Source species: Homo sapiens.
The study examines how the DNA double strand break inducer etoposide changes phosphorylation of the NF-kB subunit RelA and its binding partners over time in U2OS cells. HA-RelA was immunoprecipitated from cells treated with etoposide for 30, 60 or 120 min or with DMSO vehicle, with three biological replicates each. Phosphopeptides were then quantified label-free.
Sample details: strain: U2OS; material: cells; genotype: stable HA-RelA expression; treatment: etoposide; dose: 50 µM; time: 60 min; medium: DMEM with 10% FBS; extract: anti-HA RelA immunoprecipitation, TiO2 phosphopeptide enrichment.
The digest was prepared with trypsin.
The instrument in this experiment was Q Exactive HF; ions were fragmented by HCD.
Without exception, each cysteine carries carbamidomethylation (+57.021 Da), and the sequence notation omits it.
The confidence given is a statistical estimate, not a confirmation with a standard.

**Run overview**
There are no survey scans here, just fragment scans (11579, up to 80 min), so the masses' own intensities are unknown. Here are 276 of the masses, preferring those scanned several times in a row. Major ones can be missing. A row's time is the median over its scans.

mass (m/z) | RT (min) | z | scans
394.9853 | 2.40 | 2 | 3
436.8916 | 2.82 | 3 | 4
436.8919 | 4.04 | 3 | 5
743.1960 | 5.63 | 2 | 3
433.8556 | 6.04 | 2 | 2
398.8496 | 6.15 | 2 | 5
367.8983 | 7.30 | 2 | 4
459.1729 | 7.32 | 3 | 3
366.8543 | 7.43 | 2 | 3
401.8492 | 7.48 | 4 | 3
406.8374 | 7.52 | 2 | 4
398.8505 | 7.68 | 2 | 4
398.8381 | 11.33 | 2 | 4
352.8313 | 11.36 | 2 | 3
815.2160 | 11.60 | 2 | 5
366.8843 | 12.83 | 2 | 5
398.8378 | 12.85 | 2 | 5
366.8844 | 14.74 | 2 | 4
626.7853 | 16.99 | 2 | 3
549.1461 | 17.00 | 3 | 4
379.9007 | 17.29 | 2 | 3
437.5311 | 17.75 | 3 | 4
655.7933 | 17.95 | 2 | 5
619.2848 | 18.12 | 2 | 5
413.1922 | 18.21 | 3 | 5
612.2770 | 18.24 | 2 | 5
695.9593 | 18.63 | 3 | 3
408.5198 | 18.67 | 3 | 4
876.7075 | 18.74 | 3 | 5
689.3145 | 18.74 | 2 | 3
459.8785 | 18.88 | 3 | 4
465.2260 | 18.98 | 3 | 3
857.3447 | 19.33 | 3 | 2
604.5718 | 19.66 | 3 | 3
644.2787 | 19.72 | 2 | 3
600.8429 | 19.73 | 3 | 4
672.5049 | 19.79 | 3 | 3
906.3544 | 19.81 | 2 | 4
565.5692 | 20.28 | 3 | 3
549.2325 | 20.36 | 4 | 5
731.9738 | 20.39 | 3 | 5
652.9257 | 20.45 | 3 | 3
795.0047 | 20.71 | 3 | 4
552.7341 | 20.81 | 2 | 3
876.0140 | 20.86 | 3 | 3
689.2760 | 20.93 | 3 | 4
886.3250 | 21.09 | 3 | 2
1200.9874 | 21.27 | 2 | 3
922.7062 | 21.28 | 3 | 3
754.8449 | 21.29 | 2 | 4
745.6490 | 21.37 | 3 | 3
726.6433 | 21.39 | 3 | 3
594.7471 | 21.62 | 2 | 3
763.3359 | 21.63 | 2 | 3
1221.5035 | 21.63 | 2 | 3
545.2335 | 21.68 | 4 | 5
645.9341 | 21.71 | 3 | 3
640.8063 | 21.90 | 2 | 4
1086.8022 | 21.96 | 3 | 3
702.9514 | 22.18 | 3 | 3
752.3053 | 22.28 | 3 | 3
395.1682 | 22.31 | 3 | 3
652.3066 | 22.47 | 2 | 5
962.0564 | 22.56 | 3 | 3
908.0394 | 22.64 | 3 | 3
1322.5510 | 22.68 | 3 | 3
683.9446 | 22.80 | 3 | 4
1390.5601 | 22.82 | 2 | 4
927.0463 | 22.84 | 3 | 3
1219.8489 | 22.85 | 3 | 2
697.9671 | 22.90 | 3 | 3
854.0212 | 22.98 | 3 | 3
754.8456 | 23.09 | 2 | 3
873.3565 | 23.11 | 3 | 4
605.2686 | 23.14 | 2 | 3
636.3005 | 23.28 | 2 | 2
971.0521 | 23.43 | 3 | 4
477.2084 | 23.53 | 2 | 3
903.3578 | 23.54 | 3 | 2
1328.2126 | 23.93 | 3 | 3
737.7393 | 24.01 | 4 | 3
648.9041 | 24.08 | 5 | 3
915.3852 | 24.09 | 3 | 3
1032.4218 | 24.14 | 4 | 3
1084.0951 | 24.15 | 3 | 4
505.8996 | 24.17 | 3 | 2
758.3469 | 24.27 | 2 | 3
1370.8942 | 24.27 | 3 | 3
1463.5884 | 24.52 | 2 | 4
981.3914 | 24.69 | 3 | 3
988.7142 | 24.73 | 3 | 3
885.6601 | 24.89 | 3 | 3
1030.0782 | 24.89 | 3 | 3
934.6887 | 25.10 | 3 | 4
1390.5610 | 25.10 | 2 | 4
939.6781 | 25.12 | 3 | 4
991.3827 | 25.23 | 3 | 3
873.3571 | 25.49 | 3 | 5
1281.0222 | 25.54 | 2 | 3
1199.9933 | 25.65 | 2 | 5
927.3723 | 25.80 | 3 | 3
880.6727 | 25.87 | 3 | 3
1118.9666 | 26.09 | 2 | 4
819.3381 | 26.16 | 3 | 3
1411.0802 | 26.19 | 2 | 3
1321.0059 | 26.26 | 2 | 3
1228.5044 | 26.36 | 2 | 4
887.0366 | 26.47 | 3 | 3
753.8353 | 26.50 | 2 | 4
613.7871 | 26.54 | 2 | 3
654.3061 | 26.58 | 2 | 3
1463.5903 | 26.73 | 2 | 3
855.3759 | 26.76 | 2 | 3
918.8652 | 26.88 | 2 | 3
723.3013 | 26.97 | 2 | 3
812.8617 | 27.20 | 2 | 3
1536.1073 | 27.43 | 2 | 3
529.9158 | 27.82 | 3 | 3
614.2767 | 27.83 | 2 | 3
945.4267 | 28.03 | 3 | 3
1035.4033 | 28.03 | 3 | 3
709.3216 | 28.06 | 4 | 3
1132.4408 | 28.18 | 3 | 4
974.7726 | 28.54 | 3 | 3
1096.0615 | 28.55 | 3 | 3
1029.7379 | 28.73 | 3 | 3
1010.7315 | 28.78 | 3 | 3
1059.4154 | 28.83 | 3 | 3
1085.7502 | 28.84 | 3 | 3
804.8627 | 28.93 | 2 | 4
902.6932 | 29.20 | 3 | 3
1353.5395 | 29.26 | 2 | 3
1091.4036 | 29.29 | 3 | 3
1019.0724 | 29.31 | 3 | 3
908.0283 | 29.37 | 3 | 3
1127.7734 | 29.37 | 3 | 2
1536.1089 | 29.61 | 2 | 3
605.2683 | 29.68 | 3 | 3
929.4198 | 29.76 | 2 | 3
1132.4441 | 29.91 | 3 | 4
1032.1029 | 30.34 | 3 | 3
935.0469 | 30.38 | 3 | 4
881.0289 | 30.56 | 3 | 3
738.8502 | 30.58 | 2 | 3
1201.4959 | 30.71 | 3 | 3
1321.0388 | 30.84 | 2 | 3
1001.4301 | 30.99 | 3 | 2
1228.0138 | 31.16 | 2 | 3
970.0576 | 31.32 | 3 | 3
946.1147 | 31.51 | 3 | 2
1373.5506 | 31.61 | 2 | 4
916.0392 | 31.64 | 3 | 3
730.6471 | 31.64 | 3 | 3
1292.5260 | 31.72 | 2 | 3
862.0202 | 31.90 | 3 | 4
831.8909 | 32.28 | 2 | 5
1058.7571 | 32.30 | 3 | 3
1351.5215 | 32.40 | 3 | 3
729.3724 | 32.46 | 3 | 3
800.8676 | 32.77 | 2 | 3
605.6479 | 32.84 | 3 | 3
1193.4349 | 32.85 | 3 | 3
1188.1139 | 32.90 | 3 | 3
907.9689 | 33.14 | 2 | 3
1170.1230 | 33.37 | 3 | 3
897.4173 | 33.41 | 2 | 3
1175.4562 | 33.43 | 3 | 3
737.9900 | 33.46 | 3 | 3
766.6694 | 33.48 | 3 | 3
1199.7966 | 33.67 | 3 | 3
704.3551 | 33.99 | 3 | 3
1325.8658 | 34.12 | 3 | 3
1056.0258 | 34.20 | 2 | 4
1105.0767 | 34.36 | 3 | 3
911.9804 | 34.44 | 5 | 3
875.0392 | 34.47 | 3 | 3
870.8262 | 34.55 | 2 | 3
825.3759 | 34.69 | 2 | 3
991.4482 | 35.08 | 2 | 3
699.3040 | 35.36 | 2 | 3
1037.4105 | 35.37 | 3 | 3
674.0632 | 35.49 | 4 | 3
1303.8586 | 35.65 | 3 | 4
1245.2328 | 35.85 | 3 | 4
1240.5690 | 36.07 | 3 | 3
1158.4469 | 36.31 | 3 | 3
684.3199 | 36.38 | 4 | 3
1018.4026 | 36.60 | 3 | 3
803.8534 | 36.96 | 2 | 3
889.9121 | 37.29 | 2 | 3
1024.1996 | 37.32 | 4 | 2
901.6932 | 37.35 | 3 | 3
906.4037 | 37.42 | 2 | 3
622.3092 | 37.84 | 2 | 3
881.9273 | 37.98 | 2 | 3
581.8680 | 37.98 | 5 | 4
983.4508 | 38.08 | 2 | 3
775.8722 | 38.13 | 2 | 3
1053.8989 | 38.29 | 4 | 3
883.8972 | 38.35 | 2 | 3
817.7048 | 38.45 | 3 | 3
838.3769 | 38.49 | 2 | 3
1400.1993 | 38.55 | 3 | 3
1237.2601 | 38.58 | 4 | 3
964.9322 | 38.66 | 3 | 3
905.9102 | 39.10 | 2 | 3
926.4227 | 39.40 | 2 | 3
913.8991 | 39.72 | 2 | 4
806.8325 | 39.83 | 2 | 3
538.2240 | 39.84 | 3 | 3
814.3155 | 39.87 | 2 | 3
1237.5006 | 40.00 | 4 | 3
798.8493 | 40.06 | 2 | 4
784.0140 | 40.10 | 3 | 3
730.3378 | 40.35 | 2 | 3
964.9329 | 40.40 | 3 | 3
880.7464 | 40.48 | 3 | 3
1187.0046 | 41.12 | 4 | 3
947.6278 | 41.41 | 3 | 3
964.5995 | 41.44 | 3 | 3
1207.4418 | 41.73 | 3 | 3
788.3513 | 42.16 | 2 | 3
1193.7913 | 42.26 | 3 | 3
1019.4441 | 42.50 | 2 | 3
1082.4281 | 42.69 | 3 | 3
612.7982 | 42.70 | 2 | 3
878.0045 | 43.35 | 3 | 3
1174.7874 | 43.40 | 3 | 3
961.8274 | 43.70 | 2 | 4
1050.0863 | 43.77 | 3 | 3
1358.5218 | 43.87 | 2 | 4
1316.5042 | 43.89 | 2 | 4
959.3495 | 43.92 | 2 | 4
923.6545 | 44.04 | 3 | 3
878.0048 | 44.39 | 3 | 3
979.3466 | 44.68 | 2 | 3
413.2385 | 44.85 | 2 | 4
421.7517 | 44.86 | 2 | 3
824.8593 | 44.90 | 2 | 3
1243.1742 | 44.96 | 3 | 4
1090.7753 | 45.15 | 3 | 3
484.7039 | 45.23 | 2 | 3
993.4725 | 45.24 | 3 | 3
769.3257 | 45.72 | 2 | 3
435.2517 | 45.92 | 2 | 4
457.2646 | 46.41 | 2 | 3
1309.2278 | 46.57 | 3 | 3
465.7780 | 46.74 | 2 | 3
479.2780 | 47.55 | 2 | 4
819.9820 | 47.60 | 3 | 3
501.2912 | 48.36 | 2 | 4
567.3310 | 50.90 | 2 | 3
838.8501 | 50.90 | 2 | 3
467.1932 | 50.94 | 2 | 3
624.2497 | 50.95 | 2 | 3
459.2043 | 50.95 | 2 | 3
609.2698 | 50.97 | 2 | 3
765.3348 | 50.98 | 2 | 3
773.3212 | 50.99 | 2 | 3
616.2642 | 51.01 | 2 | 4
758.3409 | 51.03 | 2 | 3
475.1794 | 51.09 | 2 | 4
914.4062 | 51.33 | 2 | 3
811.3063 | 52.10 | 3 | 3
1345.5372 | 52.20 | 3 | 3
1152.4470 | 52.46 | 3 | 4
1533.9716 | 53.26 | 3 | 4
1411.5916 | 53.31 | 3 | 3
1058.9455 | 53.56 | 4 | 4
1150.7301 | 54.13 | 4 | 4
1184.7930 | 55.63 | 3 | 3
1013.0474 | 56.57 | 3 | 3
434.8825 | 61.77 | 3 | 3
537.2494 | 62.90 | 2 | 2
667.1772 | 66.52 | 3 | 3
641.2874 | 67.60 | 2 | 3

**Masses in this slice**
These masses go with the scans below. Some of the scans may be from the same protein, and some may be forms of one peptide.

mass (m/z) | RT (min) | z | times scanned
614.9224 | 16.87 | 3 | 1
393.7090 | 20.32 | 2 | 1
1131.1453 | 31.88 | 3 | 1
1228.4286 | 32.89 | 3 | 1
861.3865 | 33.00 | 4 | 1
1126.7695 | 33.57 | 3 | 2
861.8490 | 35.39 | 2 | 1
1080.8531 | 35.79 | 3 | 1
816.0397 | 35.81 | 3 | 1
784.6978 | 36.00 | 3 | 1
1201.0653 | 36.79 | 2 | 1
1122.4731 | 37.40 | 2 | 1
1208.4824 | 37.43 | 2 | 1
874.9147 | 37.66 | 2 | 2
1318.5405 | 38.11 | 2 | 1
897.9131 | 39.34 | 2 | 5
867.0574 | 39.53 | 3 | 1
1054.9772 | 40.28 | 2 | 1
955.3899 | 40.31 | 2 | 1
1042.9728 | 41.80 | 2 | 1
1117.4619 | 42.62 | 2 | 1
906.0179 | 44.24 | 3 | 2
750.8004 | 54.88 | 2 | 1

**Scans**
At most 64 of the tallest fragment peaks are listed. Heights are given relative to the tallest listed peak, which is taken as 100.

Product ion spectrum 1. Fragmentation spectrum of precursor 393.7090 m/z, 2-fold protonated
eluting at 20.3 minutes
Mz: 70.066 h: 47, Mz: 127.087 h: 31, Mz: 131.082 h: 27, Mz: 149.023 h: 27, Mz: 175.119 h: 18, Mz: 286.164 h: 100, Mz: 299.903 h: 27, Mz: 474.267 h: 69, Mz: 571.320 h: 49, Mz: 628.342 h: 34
ID: ASGPGLER (good)
From: Filamin-C (FLNC, Q14315)
Ions assigned: 70.066: imm P; 131.082: a2; 175.119: y1; 286.164: y5++; 474.267: y4; 571.320: y5; 628.342: y6

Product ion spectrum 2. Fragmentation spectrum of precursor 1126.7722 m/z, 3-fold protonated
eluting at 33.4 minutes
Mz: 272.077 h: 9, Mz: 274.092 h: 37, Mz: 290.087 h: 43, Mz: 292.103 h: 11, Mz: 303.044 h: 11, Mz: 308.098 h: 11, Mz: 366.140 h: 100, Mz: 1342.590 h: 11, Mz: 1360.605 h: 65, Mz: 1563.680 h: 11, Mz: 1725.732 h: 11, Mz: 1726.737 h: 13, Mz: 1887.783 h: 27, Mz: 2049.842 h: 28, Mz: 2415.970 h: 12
ID: no confident match

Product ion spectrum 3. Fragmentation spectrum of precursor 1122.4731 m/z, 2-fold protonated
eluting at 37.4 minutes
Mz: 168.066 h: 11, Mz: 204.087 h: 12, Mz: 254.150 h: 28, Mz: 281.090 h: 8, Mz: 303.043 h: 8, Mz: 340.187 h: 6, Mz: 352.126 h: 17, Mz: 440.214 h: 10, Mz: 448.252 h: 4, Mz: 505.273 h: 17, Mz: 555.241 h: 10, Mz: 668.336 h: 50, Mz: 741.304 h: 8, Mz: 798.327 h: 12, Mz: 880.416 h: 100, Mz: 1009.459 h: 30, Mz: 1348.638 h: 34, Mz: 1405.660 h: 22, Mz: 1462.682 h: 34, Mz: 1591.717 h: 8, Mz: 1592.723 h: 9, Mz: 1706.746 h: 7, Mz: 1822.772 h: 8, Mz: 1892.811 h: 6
ID: S(ph)LAADDEGGPELEPDYGTATR (firm)
From: Splicing regulator ARVCF (ARVCF, O00192)
Ions assigned: 254.150: b3-H3PO4; 281.090: b2; 340.187: int. PEL; 352.126: b3; 440.214: b5-H3PO4; 448.252: y4; 505.273: y5; 555.241: b6-H3PO4; 668.336: y6; 741.304: b8-H3PO4; 798.327: b9-H3PO4; 880.416: y8; 1009.459: y9; 1348.638: y12; 1405.660: y13; 1462.682: y14; 1591.717: y15; 1592.723: y15 13C; 1706.746: y16; 1892.811: y18

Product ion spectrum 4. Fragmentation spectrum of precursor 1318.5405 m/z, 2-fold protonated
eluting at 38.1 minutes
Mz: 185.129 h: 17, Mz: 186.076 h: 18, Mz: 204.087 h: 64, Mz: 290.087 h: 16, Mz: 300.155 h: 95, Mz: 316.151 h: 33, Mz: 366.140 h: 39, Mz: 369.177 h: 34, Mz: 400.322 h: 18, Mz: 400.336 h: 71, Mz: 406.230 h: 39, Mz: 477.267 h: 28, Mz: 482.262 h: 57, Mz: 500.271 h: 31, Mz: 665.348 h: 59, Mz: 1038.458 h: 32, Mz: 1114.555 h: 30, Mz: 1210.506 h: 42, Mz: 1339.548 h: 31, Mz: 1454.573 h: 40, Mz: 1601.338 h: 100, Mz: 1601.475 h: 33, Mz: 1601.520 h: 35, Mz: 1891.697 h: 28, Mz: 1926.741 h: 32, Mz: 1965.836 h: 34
ID: ALDISLS(ph)SGEEDEGDEEDSTAGTTK (tentative) / ALDISLSS(ph)GEEDEGDEEDSTAGTTK (speculative)
Positional isomers that this scan does not fully resolve.
From: pre-rRNA 2'-O-ribose RNA methyltransferase FTSJ3 (FTSJ3, Q8IY81)
Ions assigned (top candidate): 185.129: b2; 300.155: b3; 316.151: int. DIS; 406.230: y4; 477.267: y5; 482.262: b5-H2O; 500.271: b5; 665.348: y7; 1038.458: y10; 1210.506: y12; 1339.548: y13; 1454.573: y14

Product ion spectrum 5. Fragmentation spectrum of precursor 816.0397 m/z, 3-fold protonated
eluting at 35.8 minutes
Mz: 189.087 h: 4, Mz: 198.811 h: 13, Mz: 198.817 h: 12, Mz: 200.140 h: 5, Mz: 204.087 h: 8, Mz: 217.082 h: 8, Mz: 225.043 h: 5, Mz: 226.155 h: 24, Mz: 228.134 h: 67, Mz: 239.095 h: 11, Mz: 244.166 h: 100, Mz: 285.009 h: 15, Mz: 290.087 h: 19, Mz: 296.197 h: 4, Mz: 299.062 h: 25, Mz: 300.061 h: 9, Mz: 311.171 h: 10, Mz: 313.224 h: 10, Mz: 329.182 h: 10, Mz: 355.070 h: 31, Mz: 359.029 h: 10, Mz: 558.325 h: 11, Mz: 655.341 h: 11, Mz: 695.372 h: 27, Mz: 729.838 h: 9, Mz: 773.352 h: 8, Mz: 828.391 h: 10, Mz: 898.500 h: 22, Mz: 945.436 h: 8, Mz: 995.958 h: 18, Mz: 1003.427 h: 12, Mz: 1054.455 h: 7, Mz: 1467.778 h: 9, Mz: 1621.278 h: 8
ID: GGLLTSEEDSGFSTS(ph)PKDNSLPK (speculative) / GGLLTSEEDSGFS(ph)TSPKDNSLPK (speculative) / GGLLTS(ph)EEDSGFSTSPKDNSLPK (speculative)
Positional isomers that this scan does not fully resolve.
From: Zinc finger protein 148 (ZNF148, Q9UQR1), if the peptide is right
Ions assigned (top candidate): 200.140: a3; 226.155: y2-H2O; 228.134: b3; 244.166: y2; 558.325: y5; 655.341: y6-H2O; 898.500: y8

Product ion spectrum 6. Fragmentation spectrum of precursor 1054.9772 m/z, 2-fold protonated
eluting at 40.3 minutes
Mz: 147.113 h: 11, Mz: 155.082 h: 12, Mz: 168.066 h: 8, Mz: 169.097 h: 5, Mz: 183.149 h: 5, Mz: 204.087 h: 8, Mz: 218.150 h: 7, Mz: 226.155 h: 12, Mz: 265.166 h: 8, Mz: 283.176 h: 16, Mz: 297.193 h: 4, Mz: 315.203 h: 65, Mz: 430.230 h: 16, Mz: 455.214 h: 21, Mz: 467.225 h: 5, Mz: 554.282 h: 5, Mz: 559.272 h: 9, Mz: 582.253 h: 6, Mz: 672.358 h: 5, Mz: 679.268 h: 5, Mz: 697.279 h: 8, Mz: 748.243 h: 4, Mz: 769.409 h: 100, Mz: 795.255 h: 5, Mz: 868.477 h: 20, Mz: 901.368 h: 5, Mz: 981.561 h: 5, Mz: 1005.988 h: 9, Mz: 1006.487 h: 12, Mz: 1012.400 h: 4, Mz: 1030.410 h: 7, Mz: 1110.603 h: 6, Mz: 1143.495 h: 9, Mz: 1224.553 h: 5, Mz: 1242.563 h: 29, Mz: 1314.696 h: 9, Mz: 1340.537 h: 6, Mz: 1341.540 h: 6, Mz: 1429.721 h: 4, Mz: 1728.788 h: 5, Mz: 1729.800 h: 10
ID: GPKS(ph)DDDGFEIVPIEDPAK (firm)
From: pre-rRNA 2'-O-ribose RNA methyltransferase FTSJ3 (FTSJ3, Q8IY81)
Ions assigned: 147.113: y1; 155.082: b2; 169.097: int. PA; 218.150: y2; 226.155: int. PK; 265.166: b3-H2O; 283.176: b3; 297.193: y3-H2O; 315.203: y3; 430.230: y4; 455.214: int. PIED; 467.225: b5-H3PO4; 559.272: y5; 582.253: b6-H3PO4; 672.358: y6; 697.279: b7-H3PO4; 769.409: y7; 795.255: b7; 868.477: y8; 901.368: b9-H3PO4; 981.561: y9; 1005.988: p-H3PO4++; 1006.487: p-H3PO4++ 13C; 1030.410: b10-H3PO4; 1110.603: y10; 1143.495: b11-H3PO4; 1242.563: b12-H3PO4; 1314.696: y12; 1340.537: b12; 1341.540: b12 13C; 1429.721: y13; 1728.788: y16-H3PO4; 1729.800: y16-H3PO4 13C

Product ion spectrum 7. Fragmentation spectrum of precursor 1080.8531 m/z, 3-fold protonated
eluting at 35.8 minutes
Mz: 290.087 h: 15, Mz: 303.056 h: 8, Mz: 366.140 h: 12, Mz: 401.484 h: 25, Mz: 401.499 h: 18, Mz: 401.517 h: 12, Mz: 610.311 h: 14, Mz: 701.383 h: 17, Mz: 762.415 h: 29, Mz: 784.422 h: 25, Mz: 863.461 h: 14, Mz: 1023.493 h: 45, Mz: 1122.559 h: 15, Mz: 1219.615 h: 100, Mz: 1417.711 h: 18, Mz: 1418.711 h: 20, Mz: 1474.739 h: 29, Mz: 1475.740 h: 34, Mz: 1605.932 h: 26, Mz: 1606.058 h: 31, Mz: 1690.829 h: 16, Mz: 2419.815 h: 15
ID: KVSGTLDT(ph)PEKTVDSQGPTPVCTPTFLER (fair) / KVSGTLDTPEKTVDS(ph)QGPTPVCTPTFLER (speculative) / KVSGTLDTPEKT(ph)VDSQGPTPVCTPTFLER (speculative)
Positional isomers that this scan does not fully resolve.
From: MKI67 FHA domain-interacting nucleolar phosphoprotein (NIFK, Q9BYG3)
Ions assigned (top candidate): 610.311: y10++; 701.383: b7; 762.415: y6; 784.422: b8-H3PO4; 863.461: y7; 1023.493: y8; 1122.559: y9; 1219.615: y10; 1417.711: y12; 1418.711: y12 13C; 1474.739: y13; 1475.740: y13 13C

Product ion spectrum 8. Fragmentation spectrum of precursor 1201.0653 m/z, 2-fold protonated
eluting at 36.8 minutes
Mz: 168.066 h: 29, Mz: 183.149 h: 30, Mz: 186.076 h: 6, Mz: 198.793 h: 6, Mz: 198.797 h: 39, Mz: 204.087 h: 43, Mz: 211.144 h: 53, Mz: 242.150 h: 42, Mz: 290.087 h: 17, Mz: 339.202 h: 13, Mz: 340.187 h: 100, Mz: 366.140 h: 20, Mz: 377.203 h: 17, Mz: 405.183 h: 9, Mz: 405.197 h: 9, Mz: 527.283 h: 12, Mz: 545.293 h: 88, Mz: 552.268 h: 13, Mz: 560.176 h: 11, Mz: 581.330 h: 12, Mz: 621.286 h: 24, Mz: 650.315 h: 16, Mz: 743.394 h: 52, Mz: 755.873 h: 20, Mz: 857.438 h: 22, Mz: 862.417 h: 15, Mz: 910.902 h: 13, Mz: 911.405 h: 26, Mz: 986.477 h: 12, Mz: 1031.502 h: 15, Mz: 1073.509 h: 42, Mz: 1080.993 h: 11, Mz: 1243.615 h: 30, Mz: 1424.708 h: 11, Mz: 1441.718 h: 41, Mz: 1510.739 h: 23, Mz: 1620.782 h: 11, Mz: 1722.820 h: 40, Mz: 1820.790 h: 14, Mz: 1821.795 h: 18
ID: IQPLEPDS(ph)PTGLSENPTPATEK (firm)
From: Zinc finger and BTB domain-containing protein 21 (ZBTB21, Q9ULJ3)
Ions assigned: 183.149: int. PL-CO; 211.144: int. PL; 242.150: b2; 339.202: b3; 340.187: int. PLE; 377.203: y3; 527.283: y5-H2O; 545.293: y5; 552.268: int. PLEPD; 581.330: b5; 743.394: y7; 755.873: y15-H3PO4++; 857.438: y8; 910.902: y17++; 911.405: y17++ 13C; 986.477: y9; 1031.502: y20-H3PO4++; 1073.509: y10; 1243.615: y12; 1441.718: y14; 1510.739: y15-H3PO4; 1722.820: y17-H3PO4; 1820.790: y17; 1821.795: y17 13C

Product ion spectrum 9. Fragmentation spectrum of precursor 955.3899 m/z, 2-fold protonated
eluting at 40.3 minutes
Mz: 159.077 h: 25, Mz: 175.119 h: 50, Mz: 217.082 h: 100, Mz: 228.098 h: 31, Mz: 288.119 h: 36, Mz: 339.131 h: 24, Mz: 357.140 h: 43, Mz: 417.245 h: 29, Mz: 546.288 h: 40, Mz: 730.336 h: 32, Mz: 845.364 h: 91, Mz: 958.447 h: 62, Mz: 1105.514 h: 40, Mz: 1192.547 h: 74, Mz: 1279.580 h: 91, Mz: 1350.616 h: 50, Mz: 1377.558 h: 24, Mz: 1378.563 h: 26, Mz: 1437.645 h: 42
ID: TDASSASSFLDS(ph)DELER (firm)
From: RNA-binding protein 39 (RBM39, Q14498)
Ions assigned: 159.077: int. AS; 175.119: y1; 217.082: b2; 288.119: b3; 357.140: b4-H2O; 417.245: y3; 546.288: y4; 730.336: y6-H3PO4; 845.364: y7-H3PO4; 958.447: y8-H3PO4; 1105.514: y9-H3PO4; 1192.547: y10-H3PO4; 1279.580: y11-H3PO4; 1350.616: y12-H3PO4; 1377.558: y11; 1378.563: y11 13C; 1437.645: y13-H3PO4

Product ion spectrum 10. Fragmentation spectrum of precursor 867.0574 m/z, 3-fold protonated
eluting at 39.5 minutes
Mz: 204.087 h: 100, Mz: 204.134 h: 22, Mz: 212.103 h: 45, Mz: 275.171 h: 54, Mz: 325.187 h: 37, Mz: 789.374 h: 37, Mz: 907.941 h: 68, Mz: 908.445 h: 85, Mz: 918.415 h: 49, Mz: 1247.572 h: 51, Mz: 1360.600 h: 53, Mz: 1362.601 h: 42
ID: FGS(ph)ADNIPNLKDSLEEGQVDDAGK (good)
From: Transmembrane and coiled-coil domains protein 1 (TMCC1, O94876)
Ions assigned: 204.134: y2; 212.103: int. PN; 275.171: y3; 325.187: int. NIP; 789.374: y8; 907.941: y17++; 908.445: y17++ 13C; 918.415: y9; 1247.572: y12; 1362.601: y13

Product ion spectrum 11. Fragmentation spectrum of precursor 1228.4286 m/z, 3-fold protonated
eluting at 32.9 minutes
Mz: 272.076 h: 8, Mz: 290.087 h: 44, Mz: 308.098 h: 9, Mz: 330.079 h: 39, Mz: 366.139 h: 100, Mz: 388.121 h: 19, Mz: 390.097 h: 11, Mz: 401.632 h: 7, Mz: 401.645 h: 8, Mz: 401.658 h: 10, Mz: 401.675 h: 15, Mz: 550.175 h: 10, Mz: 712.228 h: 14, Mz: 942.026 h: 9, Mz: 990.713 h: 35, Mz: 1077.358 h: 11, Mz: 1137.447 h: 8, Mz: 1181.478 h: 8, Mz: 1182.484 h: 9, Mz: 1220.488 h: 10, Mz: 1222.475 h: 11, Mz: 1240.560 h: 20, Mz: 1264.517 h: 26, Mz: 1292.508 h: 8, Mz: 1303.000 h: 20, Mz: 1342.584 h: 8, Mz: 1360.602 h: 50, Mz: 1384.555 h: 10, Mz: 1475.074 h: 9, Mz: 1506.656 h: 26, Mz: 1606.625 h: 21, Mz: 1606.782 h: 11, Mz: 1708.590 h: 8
ID: none found

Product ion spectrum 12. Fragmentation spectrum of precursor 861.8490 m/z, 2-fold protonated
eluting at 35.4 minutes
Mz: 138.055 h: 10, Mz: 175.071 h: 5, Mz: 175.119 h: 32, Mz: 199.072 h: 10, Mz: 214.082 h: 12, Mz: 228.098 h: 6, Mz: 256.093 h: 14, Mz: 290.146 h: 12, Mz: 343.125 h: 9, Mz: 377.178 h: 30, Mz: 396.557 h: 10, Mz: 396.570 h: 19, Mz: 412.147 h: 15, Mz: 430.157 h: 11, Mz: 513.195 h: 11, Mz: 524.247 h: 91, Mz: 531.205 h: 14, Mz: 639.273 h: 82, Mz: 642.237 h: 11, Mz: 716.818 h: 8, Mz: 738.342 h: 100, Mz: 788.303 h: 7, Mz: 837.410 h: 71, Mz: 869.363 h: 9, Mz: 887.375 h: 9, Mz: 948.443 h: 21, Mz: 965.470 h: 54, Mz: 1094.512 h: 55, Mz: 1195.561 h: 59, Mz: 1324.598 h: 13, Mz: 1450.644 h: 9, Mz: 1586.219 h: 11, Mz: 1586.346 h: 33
ID: SSGS(ph)ETEQVVDFSDR (fair) / SS(ph)GSETEQVVDFSDR (speculative) / S(ph)SGSETEQVVDFSDR (speculative)
Positional isomers that this scan does not fully resolve.
From: Histone acetyltransferase KAT7 (KAT7, O95251)
Ions assigned (top candidate): 175.071: b2; 175.119: y1; 214.082: b3-H2O; 290.146: y2; 377.178: y3; 430.157: b5-H3PO4; 524.247: y4; 531.205: b6-H3PO4; 639.273: y5; 738.342: y6; 788.303: b8-H3PO4; 837.410: y7; 887.375: b9-H3PO4; 948.443: y8-NH3; 965.470: y8; 1094.512: y9; 1195.561: y10; 1324.598: y11; 1450.644: y13-H3PO4

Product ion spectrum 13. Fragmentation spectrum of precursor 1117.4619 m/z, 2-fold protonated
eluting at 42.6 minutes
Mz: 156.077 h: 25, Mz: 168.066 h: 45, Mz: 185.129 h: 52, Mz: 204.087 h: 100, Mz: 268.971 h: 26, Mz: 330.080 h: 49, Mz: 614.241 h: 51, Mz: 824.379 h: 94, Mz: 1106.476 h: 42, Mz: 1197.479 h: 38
ID: ALASNTSFFSGCS(ph)PIEEEAH (fair) / ALASNTSFFS(ph)GCSPIEEEAH (speculative)
Positional isomers that this scan does not fully resolve.
From: Chromosome-associated kinesin KIF4A (KIF4A, O95239) (or a close relative)
Ions assigned (top candidate): 156.077: y1; 185.129: b2; 614.241: y5; 824.379: y7; 1197.479: y11-H3PO4

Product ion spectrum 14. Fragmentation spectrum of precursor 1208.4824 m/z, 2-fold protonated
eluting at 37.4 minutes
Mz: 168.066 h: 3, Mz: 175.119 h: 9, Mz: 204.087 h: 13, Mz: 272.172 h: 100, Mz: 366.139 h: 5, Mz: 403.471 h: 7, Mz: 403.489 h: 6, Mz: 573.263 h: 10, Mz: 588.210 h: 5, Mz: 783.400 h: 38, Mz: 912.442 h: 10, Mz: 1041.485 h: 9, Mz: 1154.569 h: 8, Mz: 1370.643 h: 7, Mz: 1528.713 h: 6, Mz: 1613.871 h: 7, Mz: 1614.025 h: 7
ID: GSVS(ph)DCSDGTSELEEPLGEDPR (tentative) / GS(ph)VSDCSDGTSELEEPLGEDPR (speculative) / GSVSDCS(ph)DGTSELEEPLGEDPR (speculative)
Positional isomers that this scan does not fully resolve.
From: ETS domain-containing transcription factor ERF (ERF, P50548)
Ions assigned (top candidate): 175.119: y1; 272.172: y2; 573.263: y5; 588.210: b6-H3PO4; 783.400: y7; 912.442: y8; 1041.485: y9; 1154.569: y10; 1370.643: y12; 1528.713: y14

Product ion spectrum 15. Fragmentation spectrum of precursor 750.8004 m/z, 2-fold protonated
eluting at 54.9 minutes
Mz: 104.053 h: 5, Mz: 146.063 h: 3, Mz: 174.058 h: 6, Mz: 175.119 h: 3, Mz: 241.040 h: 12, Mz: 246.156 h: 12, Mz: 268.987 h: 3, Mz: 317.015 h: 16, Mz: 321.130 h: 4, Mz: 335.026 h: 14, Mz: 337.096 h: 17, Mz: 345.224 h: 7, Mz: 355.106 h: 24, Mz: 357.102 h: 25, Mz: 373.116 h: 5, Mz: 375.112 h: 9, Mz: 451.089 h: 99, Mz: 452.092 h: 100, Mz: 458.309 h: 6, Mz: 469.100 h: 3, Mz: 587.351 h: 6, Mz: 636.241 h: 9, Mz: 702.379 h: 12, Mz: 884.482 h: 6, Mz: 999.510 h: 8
ID: (ac)-MDDDS(ph)LDELVAR (firm)
From: PHD and RING finger domain-containing protein 1 (PHRF1, Q9P1Y6)
Ions assigned: 104.053: imm M; 146.063: a1; 174.058: b1; 175.119: y1; 246.156: y2; 345.224: y3; 458.309: y4; 587.351: y5; 702.379: y6; 884.482: y8-H3PO4; 999.510: y9-H3PO4

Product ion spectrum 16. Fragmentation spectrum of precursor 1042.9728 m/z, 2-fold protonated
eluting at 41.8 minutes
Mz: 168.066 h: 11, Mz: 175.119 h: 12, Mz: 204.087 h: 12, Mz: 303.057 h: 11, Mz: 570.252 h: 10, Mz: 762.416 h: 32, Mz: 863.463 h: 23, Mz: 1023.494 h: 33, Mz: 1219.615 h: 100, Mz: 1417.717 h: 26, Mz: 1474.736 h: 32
ID: TVDS(ph)QGPTPVCTPTFLER (tentative) / T(ph)VDSQGPTPVCTPTFLER (speculative)
Positional isomers that this scan does not fully resolve.
From: MKI67 FHA domain-interacting nucleolar phosphoprotein (NIFK, Q9BYG3)
Ions assigned (top candidate): 175.119: y1; 570.252: b6-H3PO4; 762.416: y6; 863.463: y7; 1023.494: y8; 1219.615: y10; 1417.717: y12; 1474.736: y13

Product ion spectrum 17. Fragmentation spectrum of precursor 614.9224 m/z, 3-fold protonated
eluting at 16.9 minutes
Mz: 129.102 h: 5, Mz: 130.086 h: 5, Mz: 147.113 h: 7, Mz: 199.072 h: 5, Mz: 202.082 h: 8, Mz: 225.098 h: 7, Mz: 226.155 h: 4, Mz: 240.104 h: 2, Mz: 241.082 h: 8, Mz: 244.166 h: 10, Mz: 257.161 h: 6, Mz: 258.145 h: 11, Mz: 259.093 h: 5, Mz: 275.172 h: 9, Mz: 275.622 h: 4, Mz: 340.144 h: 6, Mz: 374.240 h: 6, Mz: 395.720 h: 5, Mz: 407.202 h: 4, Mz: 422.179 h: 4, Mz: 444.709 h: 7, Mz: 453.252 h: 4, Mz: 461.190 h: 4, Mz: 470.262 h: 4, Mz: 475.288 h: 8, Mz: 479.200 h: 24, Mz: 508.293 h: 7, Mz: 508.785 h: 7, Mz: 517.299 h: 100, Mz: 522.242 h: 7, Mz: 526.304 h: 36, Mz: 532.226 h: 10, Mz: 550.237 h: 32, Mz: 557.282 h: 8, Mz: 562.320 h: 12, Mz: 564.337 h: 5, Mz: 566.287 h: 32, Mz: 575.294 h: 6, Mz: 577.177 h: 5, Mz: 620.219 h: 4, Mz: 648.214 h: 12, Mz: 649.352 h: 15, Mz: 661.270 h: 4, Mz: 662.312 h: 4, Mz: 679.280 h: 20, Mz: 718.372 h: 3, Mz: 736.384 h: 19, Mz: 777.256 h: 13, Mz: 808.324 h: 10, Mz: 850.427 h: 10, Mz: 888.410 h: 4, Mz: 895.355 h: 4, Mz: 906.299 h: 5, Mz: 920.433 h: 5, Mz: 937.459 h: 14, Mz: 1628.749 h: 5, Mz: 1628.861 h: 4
ID: HSAGS(ph)GAEESNSSSTVQK (good) / HS(ph)AGSGAEESNSSSTVQK (speculative)
Positional isomers that this scan does not fully resolve.
From: UPF0688 protein C1orf174 (C1orf174, Q8IYL3)
Ions assigned (top candidate): 129.102: y1-H2O; 130.086: y1-NH3; 147.113: y1; 202.082: int. SN; 225.098: b2; 240.104: b6-H3PO4++; 241.082: int. EE-H2O; 257.161: y2-H2O; 258.145: y2-NH3; 259.093: int. EE; 275.172: y2; 275.622: b7-H3PO4++; 340.144: b8-H3PO4++; 374.240: y3; 422.179: b5-H3PO4; 475.288: y4; 479.200: b6-H3PO4; 550.237: b7-H3PO4; 562.320: y5; 577.177: b6; 620.219: a7; 648.214: b7; 649.352: y6; 679.280: b8-H3PO4; 718.372: y7-H2O; 736.384: y7; 777.256: b8; 808.324: b9-H3PO4; 850.427: y8; 895.355: b10-H3PO4; 906.299: b9; 920.433: y9-NH3; 937.459: y9

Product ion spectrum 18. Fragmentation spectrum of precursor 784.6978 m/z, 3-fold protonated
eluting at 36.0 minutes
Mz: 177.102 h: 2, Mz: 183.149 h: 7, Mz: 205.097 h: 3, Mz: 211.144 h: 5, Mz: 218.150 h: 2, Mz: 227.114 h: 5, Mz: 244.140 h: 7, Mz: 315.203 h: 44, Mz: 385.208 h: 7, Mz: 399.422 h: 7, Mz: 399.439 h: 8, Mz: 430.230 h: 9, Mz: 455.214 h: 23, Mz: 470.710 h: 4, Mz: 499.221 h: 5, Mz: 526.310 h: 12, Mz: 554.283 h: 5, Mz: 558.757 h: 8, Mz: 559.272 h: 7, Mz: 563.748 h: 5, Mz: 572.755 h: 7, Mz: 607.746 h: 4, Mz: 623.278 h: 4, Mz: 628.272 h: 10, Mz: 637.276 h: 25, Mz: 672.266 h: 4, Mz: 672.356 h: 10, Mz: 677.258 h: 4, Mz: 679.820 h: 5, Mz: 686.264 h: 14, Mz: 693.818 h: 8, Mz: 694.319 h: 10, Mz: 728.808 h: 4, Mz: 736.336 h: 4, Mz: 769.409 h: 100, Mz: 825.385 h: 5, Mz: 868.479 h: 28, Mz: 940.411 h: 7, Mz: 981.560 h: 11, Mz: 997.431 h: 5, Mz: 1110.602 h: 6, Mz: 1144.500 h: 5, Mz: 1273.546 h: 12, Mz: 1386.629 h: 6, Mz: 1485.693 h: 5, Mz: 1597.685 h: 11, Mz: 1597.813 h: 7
Compared with scan 6, this peptide measures about 243.13 Da heavier. Shared peaks include that scan's y3, y4, y5, y6, y7, y8, y9 and y10. Moved by the same mass: scan 6's b3 to 526.310 (b5 here).
ID: SRGPKS(ph)DDDGFEIVPIEDPAK (firm)
From: pre-rRNA 2'-O-ribose RNA methyltransferase FTSJ3 (FTSJ3, Q8IY81)
Ions assigned: 177.102: int. GF-CO; 183.149: int. PI-CO; 205.097: int. GF; 211.144: int. PI; 218.150: y2; 227.114: b2-NH3; 244.140: b2; 315.203: y3; 385.208: y7++; 430.230: y4; 455.214: int. PIED; 470.710: b9-H3PO4++; 499.221: b10-H3PO4++; 526.310: b5; 559.272: y5; 572.755: b11-H3PO4++; 637.276: b12-H3PO4++; 672.356: y6; 677.258: b12-H2O++; 686.264: b12++; 693.818: b13-H3PO4++; 694.319: b13-H3PO4++ 13C; 769.409: y7; 825.385: b8-H3PO4; 868.479: y8; 940.411: b9-H3PO4; 981.560: y9; 997.431: b10-H3PO4; 1110.602: y10; 1144.500: b11-H3PO4; 1273.546: b12-H3PO4; 1386.629: b13-H3PO4; 1485.693: b14-H3PO4

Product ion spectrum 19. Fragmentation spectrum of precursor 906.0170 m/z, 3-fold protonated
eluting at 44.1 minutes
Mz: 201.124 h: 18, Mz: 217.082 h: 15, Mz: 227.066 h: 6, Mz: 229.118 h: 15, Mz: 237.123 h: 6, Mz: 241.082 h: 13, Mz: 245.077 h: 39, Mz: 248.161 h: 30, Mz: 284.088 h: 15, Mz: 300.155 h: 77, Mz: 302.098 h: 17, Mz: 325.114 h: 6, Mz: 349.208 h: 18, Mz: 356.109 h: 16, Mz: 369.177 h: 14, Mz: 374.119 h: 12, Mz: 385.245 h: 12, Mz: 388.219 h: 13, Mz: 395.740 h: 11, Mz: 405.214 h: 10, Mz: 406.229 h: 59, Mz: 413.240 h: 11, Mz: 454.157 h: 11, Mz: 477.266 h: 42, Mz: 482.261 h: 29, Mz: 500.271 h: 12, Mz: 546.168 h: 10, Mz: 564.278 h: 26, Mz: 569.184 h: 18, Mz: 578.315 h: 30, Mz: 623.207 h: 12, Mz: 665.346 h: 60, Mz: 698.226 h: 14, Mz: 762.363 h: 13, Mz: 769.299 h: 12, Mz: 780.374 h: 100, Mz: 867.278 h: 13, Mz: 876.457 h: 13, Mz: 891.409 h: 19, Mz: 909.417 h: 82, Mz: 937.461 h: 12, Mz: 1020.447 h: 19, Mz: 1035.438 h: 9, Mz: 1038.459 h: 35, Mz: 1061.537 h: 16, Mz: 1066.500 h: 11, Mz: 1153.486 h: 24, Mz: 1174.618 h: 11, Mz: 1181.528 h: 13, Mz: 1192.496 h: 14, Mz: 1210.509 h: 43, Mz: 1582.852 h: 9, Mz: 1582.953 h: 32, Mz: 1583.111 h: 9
ID: ALDISLS(ph)S(ph)GEEDEGDEEDSTAGTTK (good) / ALDIS(ph)LS(ph)SGEEDEGDEEDSTAGTTK (speculative) / ALDIS(ph)LSS(ph)GEEDEGDEEDSTAGTTK (speculative)
Positional isomers that this scan does not fully resolve.
From: pre-rRNA 2'-O-ribose RNA methyltransferase FTSJ3 (FTSJ3, Q8IY81)
Ions assigned (top candidate): 201.124: int. IS; 217.082: int. ED-CO; 227.066: int. ED-H2O; 229.118: int. LD; 245.077: int. ED; 248.161: y2; 284.088: int. DEG-H2O; 300.155: b3; 302.098: int. DEG; 349.208: y3; 356.109: int. EED-H2O; 374.119: int. EED; 385.245: a4; 388.219: y4-H2O; 406.229: y4; 413.240: b4; 477.266: y5; 482.261: b5-H2O; 500.271: b5; 578.315: y6; 665.346: y7; 762.363: y8-H2O; 780.374: y8; 891.409: y9-H2O; 909.417: y9; 1020.447: y10-H2O; 1035.438: b10-H3PO4; 1038.459: y10; 1153.486: y11; 1192.496: y12-H2O; 1210.509: y12

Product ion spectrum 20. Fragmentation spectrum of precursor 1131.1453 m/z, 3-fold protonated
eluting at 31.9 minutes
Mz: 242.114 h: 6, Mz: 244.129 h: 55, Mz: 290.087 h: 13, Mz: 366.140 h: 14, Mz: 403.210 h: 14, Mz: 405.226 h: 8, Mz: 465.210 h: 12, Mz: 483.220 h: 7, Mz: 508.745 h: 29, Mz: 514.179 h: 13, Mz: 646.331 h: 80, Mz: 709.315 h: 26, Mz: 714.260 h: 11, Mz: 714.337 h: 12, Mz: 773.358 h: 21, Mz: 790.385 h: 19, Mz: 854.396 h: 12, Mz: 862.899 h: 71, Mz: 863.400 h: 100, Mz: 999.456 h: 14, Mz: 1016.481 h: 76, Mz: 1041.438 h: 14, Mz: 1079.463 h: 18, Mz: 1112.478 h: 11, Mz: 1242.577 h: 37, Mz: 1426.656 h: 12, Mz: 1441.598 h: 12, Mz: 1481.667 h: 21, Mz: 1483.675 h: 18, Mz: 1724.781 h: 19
ID: LEEGVAS(ph)DEEAEEAQPGSGPSPEPEGSPPAHPQ (good)
From: Myosin-14 (MYH14, Q7Z406)
Ions assigned: 242.114: int. PGS; 244.129: y2; 403.210: int. PPAH; 483.220: int. PGSGPS; 508.745: y10++; 646.331: y6; 773.358: y8-NH3; 790.385: y8; 862.899: y18++; 863.400: y18++ 13C; 999.456: y10-NH3; 1016.481: y10; 1041.438: b10-H3PO4; 1112.478: b11-H3PO4; 1242.577: y12; 1426.656: y14; 1441.598: b14-H3PO4; 1483.675: y15; 1724.781: y18

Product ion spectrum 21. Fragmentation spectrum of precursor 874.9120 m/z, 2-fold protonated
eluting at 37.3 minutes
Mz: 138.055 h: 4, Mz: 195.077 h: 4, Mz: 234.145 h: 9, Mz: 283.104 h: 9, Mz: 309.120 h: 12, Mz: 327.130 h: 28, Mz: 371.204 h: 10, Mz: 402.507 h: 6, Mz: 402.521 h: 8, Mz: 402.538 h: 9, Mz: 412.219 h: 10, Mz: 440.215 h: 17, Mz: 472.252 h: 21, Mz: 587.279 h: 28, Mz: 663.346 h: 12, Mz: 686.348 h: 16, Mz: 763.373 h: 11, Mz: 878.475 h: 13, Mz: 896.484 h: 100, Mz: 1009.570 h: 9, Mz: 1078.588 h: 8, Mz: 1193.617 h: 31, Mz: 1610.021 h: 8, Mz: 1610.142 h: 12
ID: ETNLDS(ph)LPLVDTHSK (firm)
From: Vimentin (VIM, P08670)
Ions assigned: 234.145: y2; 327.130: b3-H2O; 371.204: y3; 440.215: b4-H2O; 472.252: y4; 587.279: y5; 663.346: int. PLVDTH; 686.348: y6; 878.475: y8-H2O; 896.484: y8; 1009.570: y9; 1078.588: y10-H3PO4; 1193.617: y11-H3PO4

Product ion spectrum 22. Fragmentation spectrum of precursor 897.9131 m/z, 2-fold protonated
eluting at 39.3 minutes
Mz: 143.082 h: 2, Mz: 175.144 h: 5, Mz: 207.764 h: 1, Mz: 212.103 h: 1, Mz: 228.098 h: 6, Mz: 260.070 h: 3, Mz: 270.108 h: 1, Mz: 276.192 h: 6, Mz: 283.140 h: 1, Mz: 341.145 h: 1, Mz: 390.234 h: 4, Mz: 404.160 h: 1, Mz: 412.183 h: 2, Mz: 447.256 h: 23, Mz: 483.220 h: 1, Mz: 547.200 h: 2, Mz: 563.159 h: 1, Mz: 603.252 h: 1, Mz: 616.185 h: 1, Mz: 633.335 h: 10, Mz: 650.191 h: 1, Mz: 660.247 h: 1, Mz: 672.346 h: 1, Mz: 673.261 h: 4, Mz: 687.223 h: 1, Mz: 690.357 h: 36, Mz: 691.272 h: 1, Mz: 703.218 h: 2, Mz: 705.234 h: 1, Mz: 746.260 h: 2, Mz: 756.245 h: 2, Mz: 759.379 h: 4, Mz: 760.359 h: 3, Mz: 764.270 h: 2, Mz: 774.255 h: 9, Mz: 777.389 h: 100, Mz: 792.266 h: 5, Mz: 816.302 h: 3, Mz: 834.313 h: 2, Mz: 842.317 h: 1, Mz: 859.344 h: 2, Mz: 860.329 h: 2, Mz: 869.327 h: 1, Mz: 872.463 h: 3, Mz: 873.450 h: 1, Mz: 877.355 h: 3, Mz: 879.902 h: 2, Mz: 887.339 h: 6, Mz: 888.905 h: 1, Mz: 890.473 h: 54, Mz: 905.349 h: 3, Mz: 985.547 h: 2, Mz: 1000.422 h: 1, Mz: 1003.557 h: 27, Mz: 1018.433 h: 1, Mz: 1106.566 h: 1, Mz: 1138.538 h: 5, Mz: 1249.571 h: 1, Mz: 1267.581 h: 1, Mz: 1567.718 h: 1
ID: no peptide assigned

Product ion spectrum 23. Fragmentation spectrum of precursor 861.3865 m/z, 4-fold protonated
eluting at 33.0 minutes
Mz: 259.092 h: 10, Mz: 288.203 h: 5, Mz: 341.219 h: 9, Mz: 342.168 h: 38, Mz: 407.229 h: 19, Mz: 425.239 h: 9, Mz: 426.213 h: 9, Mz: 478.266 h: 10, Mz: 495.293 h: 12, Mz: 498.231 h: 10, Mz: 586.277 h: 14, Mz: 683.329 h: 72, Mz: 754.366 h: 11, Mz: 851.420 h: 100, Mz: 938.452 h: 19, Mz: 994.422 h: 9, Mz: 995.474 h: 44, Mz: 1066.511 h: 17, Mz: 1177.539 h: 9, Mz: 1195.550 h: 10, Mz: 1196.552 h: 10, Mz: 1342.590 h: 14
ID: QVLTAPGS(ph)AGQPRSEDEDSLEEAGSPAPGPCPR (speculative) / QVLTAPGSAGQPRSEDEDS(ph)LEEAGSPAPGPCPR (speculative) / QVLTAPGSAGQPRS(ph)EDEDSLEEAGSPAPGPCPR (speculative)
Positional isomers that this scan does not fully resolve.
From: Kelch domain-containing protein 4 (KLHDC4, Q8TBB5)
Ions assigned (top candidate): 259.092: int. EE; 341.219: b3; 342.168: y6++; 425.239: b4-NH3; 426.213: y8++; 495.293: b5-H2O; 586.277: y5; 683.329: y6; 754.366: y7; 851.420: y8; 938.452: y9; 994.422: b19-H2O++; 995.474: y10; 1066.511: y11; 1177.539: y12-H2O; 1195.550: y12; 1196.552: y12 13C

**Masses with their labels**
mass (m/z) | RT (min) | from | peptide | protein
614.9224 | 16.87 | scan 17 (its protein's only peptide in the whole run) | HSAGS(ph)GAEESNSSSTVQK (site uncertain) | C1orf174 (rests on one peptide)
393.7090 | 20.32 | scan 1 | ASGPGLER | FLNC
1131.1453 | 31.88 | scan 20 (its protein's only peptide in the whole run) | LEEGVAS(ph)DEEAEEAQPGSGPSPEPEGSPPAHPQ | MYH14 (rests on one peptide)
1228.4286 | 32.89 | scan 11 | unassigned | -
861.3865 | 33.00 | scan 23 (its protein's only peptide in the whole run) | QVLTAPGS(ph)AGQPRSEDEDSLEEAGSPAPGPCPR (site uncertain) | KLHDC4 (rests on one peptide)
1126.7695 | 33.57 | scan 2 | unassigned | -
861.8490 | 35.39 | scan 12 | SSGS(ph)ETEQVVDFSDR (site uncertain) | KAT7
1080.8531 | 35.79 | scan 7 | KVSGTLDT(ph)PEKTVDSQGPTPVCTPTFLER (site uncertain) | NIFK
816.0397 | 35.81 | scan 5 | GGLLTSEEDSGFSTS(ph)PKDNSLPK (only a guess) | ZNF148, if the peptide is right
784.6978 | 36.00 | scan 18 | SRGPKS(ph)DDDGFEIVPIEDPAK | FTSJ3
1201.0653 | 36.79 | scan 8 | IQPLEPDS(ph)PTGLSENPTPATEK | ZBTB21
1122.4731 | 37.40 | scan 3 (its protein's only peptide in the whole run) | S(ph)LAADDEGGPELEPDYGTATR | ARVCF (rests on one peptide)
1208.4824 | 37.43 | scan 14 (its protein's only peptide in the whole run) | GSVS(ph)DCSDGTSELEEPLGEDPR (site uncertain) | ERF (rests on one peptide)
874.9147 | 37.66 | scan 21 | ETNLDS(ph)LPLVDTHSK | VIM
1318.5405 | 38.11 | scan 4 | ALDISLS(ph)SGEEDEGDEEDSTAGTTK (site uncertain) | FTSJ3
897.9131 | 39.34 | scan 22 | unassigned | -
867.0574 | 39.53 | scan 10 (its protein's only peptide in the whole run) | FGS(ph)ADNIPNLKDSLEEGQVDDAGK | TMCC1 (rests on one peptide)
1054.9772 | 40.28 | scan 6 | GPKS(ph)DDDGFEIVPIEDPAK | FTSJ3
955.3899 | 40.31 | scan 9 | TDASSASSFLDS(ph)DELER | RBM39
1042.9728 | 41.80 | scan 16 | TVDS(ph)QGPTPVCTPTFLER (site uncertain) | NIFK
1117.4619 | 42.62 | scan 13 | ALASNTSFFSGCS(ph)PIEEEAH (site uncertain) | KIF4A (or a close relative)
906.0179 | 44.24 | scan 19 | ALDISLS(ph)S(ph)GEEDEGDEEDSTAGTTK (site uncertain) | FTSJ3
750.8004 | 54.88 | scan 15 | (ac)-MDDDS(ph)LDELVAR | PHRF1

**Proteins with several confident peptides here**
- Scans 4, 6, 18 and 19: 3 peptides of pre-rRNA 2'-O-ribose RNA methyltransferase FTSJ3 (FTSJ3, Q8IY81). These scans cover residues 329-353 and 639-659 of its 847 residues.
- Scans 7 and 16: 2 peptides of MKI67 FHA domain-interacting nucleolar phosphoprotein (NIFK, Q9BYG3). These scans cover residues 216-244 of its 293 residues.